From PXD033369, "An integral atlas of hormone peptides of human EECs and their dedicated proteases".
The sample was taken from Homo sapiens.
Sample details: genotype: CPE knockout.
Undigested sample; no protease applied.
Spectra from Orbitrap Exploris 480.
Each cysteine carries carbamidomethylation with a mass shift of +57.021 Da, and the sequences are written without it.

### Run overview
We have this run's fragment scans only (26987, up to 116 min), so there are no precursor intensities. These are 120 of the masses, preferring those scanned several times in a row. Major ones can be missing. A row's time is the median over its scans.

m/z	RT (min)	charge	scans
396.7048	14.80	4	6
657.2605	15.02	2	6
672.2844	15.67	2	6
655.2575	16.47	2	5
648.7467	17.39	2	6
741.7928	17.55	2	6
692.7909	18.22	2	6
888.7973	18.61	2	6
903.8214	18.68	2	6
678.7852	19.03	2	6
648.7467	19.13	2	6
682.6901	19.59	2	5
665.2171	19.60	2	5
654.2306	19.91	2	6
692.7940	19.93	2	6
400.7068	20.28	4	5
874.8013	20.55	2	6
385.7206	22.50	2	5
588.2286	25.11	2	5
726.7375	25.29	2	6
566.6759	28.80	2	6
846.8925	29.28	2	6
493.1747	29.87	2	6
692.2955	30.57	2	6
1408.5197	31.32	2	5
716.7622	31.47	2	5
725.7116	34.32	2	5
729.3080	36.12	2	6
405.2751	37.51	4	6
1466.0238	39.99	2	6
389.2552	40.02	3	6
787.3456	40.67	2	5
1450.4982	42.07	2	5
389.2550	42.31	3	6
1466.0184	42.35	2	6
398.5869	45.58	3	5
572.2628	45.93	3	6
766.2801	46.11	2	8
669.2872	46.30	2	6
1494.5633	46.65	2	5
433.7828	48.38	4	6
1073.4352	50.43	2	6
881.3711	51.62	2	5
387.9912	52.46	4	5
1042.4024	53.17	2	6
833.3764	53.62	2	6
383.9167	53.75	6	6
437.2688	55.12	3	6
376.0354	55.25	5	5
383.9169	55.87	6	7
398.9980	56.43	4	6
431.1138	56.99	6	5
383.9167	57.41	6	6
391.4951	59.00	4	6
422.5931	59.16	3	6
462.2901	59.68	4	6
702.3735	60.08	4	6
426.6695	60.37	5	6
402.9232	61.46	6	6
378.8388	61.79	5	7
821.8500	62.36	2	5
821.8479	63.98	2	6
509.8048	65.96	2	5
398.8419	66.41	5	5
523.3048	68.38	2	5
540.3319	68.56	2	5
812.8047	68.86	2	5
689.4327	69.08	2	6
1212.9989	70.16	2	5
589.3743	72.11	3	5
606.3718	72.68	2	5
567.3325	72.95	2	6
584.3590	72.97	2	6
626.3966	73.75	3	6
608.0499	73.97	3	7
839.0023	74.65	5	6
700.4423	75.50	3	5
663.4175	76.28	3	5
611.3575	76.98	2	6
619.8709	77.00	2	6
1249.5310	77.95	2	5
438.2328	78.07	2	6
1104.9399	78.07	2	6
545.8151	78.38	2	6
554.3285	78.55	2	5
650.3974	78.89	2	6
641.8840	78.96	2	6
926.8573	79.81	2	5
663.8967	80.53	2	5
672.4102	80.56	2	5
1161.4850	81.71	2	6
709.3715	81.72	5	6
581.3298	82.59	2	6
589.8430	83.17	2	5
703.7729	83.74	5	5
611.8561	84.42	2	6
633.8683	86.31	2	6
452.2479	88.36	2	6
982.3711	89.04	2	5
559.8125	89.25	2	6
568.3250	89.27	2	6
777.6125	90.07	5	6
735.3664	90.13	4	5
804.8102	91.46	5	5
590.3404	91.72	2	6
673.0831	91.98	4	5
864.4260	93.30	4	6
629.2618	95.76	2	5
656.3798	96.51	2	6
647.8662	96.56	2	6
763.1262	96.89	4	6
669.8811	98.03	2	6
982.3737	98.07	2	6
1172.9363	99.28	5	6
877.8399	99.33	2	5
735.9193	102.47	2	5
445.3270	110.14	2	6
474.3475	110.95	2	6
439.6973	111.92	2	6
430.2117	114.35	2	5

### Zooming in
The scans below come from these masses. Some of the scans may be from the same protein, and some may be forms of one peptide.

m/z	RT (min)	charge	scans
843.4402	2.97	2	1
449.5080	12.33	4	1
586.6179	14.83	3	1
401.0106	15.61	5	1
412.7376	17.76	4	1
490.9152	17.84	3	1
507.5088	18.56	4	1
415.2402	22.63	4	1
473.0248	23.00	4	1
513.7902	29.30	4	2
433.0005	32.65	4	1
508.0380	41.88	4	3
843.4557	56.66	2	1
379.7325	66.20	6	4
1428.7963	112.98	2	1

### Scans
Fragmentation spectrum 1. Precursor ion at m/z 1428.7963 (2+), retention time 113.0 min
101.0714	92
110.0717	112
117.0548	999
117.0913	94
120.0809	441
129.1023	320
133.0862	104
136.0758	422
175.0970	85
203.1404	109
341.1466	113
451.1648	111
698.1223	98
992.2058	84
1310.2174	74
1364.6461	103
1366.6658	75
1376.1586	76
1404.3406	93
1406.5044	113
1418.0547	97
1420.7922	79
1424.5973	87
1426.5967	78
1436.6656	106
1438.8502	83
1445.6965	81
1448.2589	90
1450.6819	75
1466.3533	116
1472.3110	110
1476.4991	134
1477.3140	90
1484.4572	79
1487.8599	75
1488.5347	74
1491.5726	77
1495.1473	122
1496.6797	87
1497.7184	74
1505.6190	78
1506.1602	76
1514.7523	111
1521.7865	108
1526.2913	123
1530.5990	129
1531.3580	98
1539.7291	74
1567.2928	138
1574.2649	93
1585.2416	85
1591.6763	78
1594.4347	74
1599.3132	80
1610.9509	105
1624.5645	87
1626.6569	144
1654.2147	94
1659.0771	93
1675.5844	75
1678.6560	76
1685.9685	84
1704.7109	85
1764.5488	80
Peak identities: no ion series assigned
Ranking: unidentified

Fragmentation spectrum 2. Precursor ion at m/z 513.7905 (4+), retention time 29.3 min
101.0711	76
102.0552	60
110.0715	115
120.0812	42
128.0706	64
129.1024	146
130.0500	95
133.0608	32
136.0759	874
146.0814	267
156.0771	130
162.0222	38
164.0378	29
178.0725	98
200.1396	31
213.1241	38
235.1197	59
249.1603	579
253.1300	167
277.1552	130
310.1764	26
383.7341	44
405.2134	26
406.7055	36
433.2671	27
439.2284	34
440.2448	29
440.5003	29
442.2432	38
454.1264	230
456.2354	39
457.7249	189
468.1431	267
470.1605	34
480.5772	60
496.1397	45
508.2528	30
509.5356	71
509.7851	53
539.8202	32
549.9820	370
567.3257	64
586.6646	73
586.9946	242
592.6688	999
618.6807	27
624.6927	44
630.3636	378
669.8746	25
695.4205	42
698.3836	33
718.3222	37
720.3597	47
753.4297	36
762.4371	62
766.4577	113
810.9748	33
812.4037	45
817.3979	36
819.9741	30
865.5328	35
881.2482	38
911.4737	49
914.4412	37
Peak identities:
592.6688,y16^3+
136.0759,immonium Y
249.1603,a2
630.3636,y17^3+
549.9820,y15^3+
253.1300,y2
156.0771,y1
277.1552,b2
110.0715,immonium H
766.4577,y7
101.0711,immonium Q
509.5356,precursor-17^4+
567.3257,y5
235.1197,y2-18
509.7851,precursor-17^4+ 13C
383.7341,y7^2+
695.4205,y6
865.5328,y8
439.2284,y4
539.8202,y10^2+
200.1396,int AK
433.2671,y8^2+
405.2134,b3
Ranking: {"YLQGQRLDNVVAKKSVPH": "near certain"}

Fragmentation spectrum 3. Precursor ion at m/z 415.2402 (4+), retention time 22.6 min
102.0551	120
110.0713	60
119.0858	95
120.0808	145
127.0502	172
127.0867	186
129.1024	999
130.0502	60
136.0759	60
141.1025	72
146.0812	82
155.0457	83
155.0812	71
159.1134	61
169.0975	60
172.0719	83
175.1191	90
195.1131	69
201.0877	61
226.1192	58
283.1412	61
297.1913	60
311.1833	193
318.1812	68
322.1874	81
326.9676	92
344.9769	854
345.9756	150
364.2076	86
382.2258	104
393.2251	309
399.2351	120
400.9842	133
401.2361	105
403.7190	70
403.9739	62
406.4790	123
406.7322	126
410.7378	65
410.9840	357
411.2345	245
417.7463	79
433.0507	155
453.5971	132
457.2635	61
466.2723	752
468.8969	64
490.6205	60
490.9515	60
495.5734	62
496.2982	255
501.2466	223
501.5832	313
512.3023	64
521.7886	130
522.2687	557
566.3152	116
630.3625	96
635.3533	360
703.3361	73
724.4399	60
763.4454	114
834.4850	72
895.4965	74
Peak identities:
466.2723,y8^2+
522.2687,y4
635.3533,y5
410.9840,precursor-17^4+
393.2251,y3
496.2982,y13^3+
411.2345,precursor-17^4+ 13C
311.1833,y8^3+
120.0808,immonium F
400.9842,y14^4+
453.5971,y12^3+
521.7886,y9-18^2+
399.2351,b4
102.0551,immonium E
566.3152,y10^2+
763.4454,y6
401.2361,y14^4+ 13C
382.2258,y6^2+
630.3625,y11^2+
175.1191,y1
364.2076,b7^2+
172.0719,b2
155.0457,b2-17
322.1874,y2
417.7463,y7^2+
895.4965,b9
834.4850,y7
141.1025,int PA-28
318.1812,y5^2+
410.7378,precursor-18^4+
512.3023,b10^2+
283.1412,b3-17
457.2635,y8-18^2+
201.0877,int AE
169.0975,int PA
297.1913,int PAK
Ranking: {"GNKVKAEPAKIEAFR": "near certain"}

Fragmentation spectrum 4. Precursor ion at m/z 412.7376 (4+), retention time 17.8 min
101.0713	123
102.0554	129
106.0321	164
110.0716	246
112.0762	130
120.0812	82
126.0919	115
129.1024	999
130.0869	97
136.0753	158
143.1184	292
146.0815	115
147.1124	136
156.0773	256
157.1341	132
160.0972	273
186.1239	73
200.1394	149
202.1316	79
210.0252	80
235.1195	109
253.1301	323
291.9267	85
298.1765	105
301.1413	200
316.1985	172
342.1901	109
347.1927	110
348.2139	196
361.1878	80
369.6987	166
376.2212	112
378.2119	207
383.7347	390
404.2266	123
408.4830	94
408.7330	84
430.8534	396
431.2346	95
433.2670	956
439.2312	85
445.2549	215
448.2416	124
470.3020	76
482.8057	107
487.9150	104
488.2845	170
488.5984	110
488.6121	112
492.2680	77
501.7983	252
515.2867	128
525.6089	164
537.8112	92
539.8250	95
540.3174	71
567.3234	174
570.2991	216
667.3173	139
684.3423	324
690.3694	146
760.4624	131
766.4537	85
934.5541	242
Relative to scan 2, this peptide measures about 404.21 Da lighter. The peaks in common include scan 2's y1, y2, y4, y5, y7, y7^2+, y8^2+ and y10^2+.
Peak identities:
433.2670,y8^2+
383.7347,y7^2+
684.3423,b6
253.1301,y2
156.0773,y1
110.0716,immonium H
570.2991,b5
348.2139,y6^2+
567.3234,y5
488.2845,y13^3+
667.3173,b6-17
101.0713,immonium Q
235.1195,y2-18
342.1901,b3
482.8057,y9^2+
539.8250,y10^2+
408.4830,precursor-17^4+
439.2312,y4
766.4537,y7
408.7330,precursor-17^4+ 13C
Ranking: {"GQRLDNVVAKKSVPH": "near certain"}

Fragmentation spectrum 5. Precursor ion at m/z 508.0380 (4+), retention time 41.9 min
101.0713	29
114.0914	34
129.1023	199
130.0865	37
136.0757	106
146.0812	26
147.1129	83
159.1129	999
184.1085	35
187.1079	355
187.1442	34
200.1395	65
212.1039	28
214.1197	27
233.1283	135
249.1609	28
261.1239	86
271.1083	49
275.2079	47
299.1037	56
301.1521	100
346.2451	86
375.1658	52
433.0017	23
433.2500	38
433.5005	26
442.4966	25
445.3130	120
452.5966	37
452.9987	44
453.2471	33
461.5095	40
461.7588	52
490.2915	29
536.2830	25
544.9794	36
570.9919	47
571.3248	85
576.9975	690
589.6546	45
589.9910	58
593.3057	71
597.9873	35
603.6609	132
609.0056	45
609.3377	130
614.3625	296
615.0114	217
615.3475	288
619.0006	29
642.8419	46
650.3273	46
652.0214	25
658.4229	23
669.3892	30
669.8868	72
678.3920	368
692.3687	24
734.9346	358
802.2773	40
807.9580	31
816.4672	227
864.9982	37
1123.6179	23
Peak identities:
159.1129,a2
576.9975,y15^3+
678.3920,y12^2+
734.9346,y13^2+
187.1079,b2
614.3625,y11^2+
615.3475,y16^3+ 13C
816.4672,y14^2+
615.0114,y16^3+
129.1023,y1-18
233.1283,int PY-28
445.3130,y4
136.0757,immonium Y
301.1521,b3
261.1239,int PY
346.2451,y3
147.1129,y1
200.1395,int AK
375.1658,int NPY
461.7588,y16^4+ 13C
275.2079,y2
461.5095,y16^4+
433.2500,y15^4+ 13C
864.9982,y15^2+
452.5966,y12^3+
130.0865,y1-17
184.1085,int NP-28
807.9580,y14-17^2+
669.3892,y12-18^2+
490.2915,y13^3+
101.0713,immonium Q
212.1039,int NP
214.1197,int VN
433.5005,y15^4+ 13C2
433.0017,y15^4+
658.4229,y6
Ranking: {"SVNPYLQGQRLDNVVAKK": "near certain"}

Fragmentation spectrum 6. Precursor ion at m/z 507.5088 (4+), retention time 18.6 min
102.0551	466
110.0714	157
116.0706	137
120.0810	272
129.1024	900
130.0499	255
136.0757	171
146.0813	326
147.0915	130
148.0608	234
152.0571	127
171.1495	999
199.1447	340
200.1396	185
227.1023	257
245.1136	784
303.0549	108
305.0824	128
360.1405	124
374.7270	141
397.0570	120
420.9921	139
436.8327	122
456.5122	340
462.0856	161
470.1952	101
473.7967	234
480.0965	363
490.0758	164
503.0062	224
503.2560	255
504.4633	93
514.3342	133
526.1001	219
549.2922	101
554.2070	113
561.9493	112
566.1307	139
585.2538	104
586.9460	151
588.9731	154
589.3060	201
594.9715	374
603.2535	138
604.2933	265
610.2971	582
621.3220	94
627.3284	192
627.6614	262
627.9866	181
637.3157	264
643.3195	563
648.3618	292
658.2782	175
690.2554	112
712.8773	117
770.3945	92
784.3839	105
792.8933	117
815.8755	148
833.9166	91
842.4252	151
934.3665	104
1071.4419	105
Peak identities:
171.1495,a2
245.1136,y2
610.2971,y16^3+
643.3195,y17^3+
102.0551,immonium E
594.9715,b16^3+
199.1447,b2
648.3618,b12^2+
120.0810,immonium F
627.6614,b17^3+ 13C
227.1023,y2-18
503.2560,precursor-17^4+
130.0499,y1-18
148.0608,y1
473.7967,b9^2+
503.0062,precursor-18^4+
627.3284,b17^3+
200.1396,int AK
658.2782,y11^2+
110.0714,immonium H
360.1405,y3
712.8773,b13^2+
934.3665,y8
585.2538,y5-18
770.3945,b14^2+
Ranking: {"VVAKKSVPHFSDEDKDPE": "near certain"}

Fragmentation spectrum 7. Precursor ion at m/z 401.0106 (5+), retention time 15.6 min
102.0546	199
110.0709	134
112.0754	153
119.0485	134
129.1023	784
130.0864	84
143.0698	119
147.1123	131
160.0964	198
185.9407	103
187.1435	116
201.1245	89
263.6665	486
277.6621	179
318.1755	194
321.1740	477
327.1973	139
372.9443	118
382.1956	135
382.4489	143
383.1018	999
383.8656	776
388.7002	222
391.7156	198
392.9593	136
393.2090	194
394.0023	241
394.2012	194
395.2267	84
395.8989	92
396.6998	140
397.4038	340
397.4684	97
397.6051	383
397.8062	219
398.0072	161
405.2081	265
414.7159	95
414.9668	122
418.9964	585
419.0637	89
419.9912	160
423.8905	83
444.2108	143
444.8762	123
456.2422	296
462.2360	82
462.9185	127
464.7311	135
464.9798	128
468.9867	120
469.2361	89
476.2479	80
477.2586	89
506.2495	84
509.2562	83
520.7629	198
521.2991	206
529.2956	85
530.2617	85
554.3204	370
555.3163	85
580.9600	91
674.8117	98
Peak identities:
129.1023,y1-18
321.1740,y10^3+
397.6051,precursor-17^5+
554.3204,b4
397.4038,precursor-18^5+
456.2422,b7^2+
405.2081,y4
388.7002,y8^2+
397.8062,precursor-17^5+ 13C
102.0546,immonium E
391.7156,b6^2+
520.7629,b8^2+
318.1755,y3
277.6621,b4^2+
398.0072,precursor-17^5+ 13C2
444.2108,int EEGK
327.1973,b5^2+
110.0709,immonium H
147.1123,y1
674.8117,y13^2+
580.9600,b16^3+
130.0864,y1-17
509.2562,b13^3+
476.2479,y5
Ranking: {"LRFHVEEEGKGKDASGNK": "near certain"}

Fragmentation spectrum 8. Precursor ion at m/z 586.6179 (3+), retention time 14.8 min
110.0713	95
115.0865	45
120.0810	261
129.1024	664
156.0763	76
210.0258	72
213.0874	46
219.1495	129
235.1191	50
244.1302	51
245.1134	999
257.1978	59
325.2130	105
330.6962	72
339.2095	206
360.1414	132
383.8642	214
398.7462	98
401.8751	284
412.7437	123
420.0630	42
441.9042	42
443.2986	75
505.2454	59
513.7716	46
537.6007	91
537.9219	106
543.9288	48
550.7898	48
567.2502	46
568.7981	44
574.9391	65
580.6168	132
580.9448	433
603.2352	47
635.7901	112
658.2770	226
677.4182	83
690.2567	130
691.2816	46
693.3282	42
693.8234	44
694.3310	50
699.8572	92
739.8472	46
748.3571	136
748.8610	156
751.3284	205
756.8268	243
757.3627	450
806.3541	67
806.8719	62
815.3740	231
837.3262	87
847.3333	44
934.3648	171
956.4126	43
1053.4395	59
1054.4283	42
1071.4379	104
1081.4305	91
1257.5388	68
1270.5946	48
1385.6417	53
Against scan 6, the neutral mass is about 269.17 Da lighter. Shared peaks include that scan's y2, y3, y8 and y11^2+. Moved by the same mass, divided by the ion's charge: scan 6's b9^2+ to 339.2095 (b6^2+ here), b12^2+ to 513.7716 (b9^2+ here).
Peak identities:
245.1134,y2
129.1024,b2^2+
757.3627,b13^2+
580.9448,precursor-17^3+
120.0810,immonium F
815.3740,y14^2+
658.2770,y11^2+
339.2095,b6^2+
751.3284,y13^2+
934.3648,y8
748.8610,b13-17^2+
748.3571,b13-18^2+
580.6168,precursor-18^3+
360.1414,y3
412.7437,b7^2+
110.0713,immonium H
699.8572,b12^2+
1081.4305,y9
443.2986,b4
330.6962,b6-17^2+
257.1978,b2
244.1302,int DK
235.1191,int PH
213.0874,int DP
513.7716,b9^2+
847.3333,y7
Ranking: {"KKSVPHFSDEDKDPE": "near certain"}

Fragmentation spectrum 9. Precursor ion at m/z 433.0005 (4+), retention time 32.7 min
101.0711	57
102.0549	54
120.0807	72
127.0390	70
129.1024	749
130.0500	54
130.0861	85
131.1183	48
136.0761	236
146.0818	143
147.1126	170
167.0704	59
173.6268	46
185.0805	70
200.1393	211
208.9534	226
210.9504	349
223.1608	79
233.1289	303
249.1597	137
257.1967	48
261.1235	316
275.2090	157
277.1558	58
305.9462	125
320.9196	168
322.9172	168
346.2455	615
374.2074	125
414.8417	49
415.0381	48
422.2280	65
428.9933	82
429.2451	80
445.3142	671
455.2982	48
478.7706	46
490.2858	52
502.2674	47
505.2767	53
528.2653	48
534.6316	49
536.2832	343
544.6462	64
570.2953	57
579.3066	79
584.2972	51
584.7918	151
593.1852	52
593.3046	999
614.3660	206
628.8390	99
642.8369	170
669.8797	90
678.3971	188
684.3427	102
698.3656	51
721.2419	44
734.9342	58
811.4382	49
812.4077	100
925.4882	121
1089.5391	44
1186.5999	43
Relative to scan 5, this peptide measures about 300.15 Da lighter. The peaks in common include scan 5's y1, y2, y3, y4, y11^2+, y12^2+ and y13^2+.
Peak identities:
593.3046,b10^2+
129.1024,y1-18
445.3142,y4
346.2455,y3
536.2832,b9^2+
261.1235,b2
233.1289,a2
136.0761,immonium Y
200.1393,int AK
614.3660,y11^2+
678.3971,y12^2+
147.1126,y1
642.8369,b11^2+
275.2090,y2
584.7918,b10-17^2+
249.1597,int YL-28
374.2074,b3
669.8797,y12-17^2+
130.0861,y1-17
223.1608,y4^2+
422.2280,b7^2+
544.6462,y14^3+
734.9342,y13^2+
277.1558,int YL
101.0711,immonium Q
584.2972,b10-18^2+
257.1967,y2-18
502.2674,b4
478.7706,b8^2+
173.6268,y3^2+
Ranking: {"PYLQGQRLDNVVAKK": "near certain"}

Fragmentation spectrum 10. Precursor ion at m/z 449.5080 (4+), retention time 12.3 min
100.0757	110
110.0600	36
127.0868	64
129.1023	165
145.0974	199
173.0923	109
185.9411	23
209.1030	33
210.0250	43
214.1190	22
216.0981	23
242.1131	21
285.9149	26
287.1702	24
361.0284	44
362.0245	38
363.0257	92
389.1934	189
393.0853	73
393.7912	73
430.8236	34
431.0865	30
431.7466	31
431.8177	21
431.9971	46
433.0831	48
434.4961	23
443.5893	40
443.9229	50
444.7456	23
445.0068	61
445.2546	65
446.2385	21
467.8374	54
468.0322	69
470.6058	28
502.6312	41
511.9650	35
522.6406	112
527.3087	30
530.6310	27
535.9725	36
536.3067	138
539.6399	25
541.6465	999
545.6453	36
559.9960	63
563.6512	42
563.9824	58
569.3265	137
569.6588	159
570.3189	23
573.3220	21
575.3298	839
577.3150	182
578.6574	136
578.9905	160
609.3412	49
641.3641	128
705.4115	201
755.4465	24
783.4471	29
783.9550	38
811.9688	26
Peak identities:
541.6465,y15^3+
575.3298,y16^3+
705.4115,y12^2+
145.0974,a2
577.3150,y10^2+
569.6588,b16^3+ 13C
536.3067,b15^3+
569.3265,b16^3+
641.3641,y11^2+
522.6406,y14^3+
173.0923,b2
445.2546,precursor-17^4+
445.0068,precursor-18^4+
431.9971,y16^4+ 13C
431.7466,y16^4+
470.6058,y12^3+
811.9688,y15^2+
216.0981,int TGG
214.1190,int GGV
Ranking: {"ATGGVKKPHRYRPGTVA": "near certain"}

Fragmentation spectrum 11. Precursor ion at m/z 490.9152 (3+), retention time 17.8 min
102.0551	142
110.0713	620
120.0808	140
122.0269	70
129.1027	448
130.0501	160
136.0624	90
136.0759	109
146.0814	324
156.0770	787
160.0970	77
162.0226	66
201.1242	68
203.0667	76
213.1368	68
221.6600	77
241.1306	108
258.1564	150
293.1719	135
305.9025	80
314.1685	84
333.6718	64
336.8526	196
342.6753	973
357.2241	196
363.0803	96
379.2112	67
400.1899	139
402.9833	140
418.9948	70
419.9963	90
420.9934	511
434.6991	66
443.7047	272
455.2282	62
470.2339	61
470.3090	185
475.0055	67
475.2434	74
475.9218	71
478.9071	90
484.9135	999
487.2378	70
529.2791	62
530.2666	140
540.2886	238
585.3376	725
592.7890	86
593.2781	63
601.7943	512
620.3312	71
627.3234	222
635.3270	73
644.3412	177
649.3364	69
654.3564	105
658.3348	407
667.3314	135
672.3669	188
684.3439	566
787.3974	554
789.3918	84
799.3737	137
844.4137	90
Peak identities:
484.9135,precursor-18^3+
342.6753,y6^2+
156.0770,y1
585.3376,b5
110.0713,immonium H
684.3439,y6
787.3974,b7
601.7943,b11^2+
658.3348,b12^2+
443.7047,y8^2+
540.2886,y4
627.3234,y5
357.2241,b3
672.3669,b6
470.3090,b4
258.1564,b2
400.1899,y7^2+
799.3737,y7
293.1719,b5^2+
241.1306,b2-17
654.3564,b6-18
844.4137,b8
592.7890,b11-18^2+
314.1685,y5^2+
203.0667,int DS
649.3364,b12-18^2+
213.1368,y3^2+
434.6991,y8-18^2+
333.6718,y6-18^2+
593.2781,b11-17^2+
Ranking: {"TRVLDSDGSDRLH": "near certain"}

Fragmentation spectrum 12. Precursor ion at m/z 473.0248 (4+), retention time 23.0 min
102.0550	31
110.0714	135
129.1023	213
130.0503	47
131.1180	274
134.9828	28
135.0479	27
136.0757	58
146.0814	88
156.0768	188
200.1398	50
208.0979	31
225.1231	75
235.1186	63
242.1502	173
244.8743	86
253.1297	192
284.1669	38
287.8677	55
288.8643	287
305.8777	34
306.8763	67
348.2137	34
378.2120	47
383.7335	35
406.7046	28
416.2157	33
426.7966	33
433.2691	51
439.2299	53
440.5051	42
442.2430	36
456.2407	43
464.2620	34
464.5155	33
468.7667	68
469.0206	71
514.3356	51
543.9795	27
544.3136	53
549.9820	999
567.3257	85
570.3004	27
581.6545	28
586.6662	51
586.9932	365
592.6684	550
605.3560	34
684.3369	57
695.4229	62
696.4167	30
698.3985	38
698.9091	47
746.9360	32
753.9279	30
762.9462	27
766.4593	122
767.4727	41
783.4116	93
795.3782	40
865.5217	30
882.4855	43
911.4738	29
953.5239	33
Relative to scan 2, this peptide measures about 163.06 Da lighter. The peaks in common include scan 2's y5, y6, y7, y7^2+, y8, y8^2+, y15^3+ and y16^3+. Moved by the same mass: scan 2's b3 to 242.1502 (b2 here).
Peak identities:
549.9820,y15^3+
592.6684,y16^3+
253.1297,y2
156.0768,y1
242.1502,b2
110.0714,immonium H
766.4593,y7
567.3257,y5
225.1231,b2-17
469.0206,precursor-17^4+ 13C
468.7667,precursor-17^4+
235.1186,y2-18
695.4229,y6
439.2299,y4
433.2691,y8^2+
200.1398,int AK
284.1669,y5^2+
383.7335,y7^2+
348.2137,y6^2+
865.5217,y8
696.4167,b6
Ranking: {"LQGQRLDNVVAKKSVPH": "near certain"}

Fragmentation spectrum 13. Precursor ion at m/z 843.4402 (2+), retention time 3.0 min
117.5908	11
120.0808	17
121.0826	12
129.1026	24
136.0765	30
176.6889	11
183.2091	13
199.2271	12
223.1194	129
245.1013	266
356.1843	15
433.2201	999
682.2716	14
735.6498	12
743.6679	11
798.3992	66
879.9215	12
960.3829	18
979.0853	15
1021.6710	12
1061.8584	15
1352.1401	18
Peak identities: no ion series assigned
Ranking: no reliable match

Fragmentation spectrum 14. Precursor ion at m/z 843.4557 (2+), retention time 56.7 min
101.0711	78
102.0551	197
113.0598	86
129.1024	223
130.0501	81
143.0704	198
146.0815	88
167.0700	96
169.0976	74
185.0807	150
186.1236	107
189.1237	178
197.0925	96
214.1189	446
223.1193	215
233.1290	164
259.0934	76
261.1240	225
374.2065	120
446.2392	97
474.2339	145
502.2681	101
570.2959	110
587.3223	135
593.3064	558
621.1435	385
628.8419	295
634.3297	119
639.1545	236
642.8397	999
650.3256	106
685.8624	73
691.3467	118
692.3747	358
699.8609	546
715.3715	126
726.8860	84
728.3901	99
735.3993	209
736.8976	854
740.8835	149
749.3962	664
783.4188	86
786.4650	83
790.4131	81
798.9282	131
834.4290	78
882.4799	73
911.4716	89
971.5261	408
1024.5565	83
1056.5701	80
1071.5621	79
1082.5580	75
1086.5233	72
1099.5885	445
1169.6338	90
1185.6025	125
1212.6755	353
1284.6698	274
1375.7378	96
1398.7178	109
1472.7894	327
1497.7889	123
Peak identities:
642.8397,b11^2+
736.8976,y13^2+
749.3962,b13^2+
699.8609,b12^2+
214.1189,b2
1099.5885,y10
971.5261,y9
1212.6755,y11
1472.7894,y13
1284.6698,b11
261.1240,int PY
189.1237,y2
233.1290,int PY-28
740.8835,b13-17^2+
474.2339,b4
587.3223,b5
798.9282,b14^2+
715.3715,b6
1497.7889,b13
374.2065,int PYL
634.3297,b11-17^2+
691.3467,b12-17^2+
570.2959,b5-17
1398.7178,b12
186.1236,a2
502.2681,int PYLQ
728.3901,y13-17^2+
446.2392,a4
197.0925,b2-17
1375.7378,y12
1169.6338,b10
790.4131,b14-17^2+
1056.5701,b9
101.0711,immonium Q
1082.5580,y10-17
Ranking: {"VNPYLQGQRLDNVVA": "near certain"}

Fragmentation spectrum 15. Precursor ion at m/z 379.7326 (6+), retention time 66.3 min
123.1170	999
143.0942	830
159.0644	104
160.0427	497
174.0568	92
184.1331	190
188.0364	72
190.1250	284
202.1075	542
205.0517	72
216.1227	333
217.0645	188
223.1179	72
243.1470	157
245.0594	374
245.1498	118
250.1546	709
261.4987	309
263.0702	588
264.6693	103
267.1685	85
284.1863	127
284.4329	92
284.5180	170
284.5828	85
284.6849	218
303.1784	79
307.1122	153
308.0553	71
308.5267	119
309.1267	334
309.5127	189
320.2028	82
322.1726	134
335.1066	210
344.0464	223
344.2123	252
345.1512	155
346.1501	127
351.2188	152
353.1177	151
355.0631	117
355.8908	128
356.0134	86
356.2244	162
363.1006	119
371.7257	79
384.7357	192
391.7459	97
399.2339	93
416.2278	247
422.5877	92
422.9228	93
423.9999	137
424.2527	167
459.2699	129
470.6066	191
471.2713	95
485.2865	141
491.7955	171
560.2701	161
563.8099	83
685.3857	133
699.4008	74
Peak identities: no ion series assigned
Ranking: unknown

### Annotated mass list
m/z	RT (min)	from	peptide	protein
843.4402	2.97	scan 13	not assigned	-
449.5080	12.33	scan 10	ATGGVKKPHRYRPGTVA	H3C1 (or a close relative)
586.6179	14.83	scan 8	KKSVPHFSDEDKDPE	SCG5
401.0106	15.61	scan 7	LRFHVEEEGKGKDASGNK	PGK1
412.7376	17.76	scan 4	GQRLDNVVAKKSVPH	SCG5
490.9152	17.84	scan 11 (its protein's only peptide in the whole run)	TRVLDSDGSDRLH	BAIAP2 (rests on one peptide)
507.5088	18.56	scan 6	VVAKKSVPHFSDEDKDPE	SCG5
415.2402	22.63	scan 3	GNKVKAEPAKIEAFR	PGK1
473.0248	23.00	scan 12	LQGQRLDNVVAKKSVPH	SCG5
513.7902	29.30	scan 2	YLQGQRLDNVVAKKSVPH	SCG5
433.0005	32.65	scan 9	PYLQGQRLDNVVAKK	SCG5
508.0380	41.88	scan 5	SVNPYLQGQRLDNVVAKK	SCG5
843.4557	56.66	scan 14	VNPYLQGQRLDNVVA	SCG5
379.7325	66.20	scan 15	not assigned	-
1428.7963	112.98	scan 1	not assigned	-

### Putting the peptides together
- Scans 2, 4, 5, 6, 8, 9, 12 and 14: 8 peptides of Neuroendocrine protein 7B2 (SCG5, P05408). These scans cover residues 182-212 of its 212 residues.
- Scans 3 and 7: 2 peptides of Phosphoglycerate kinase 1 (PGK1, P00558). These scans cover residues 122-151 of its 417 residues.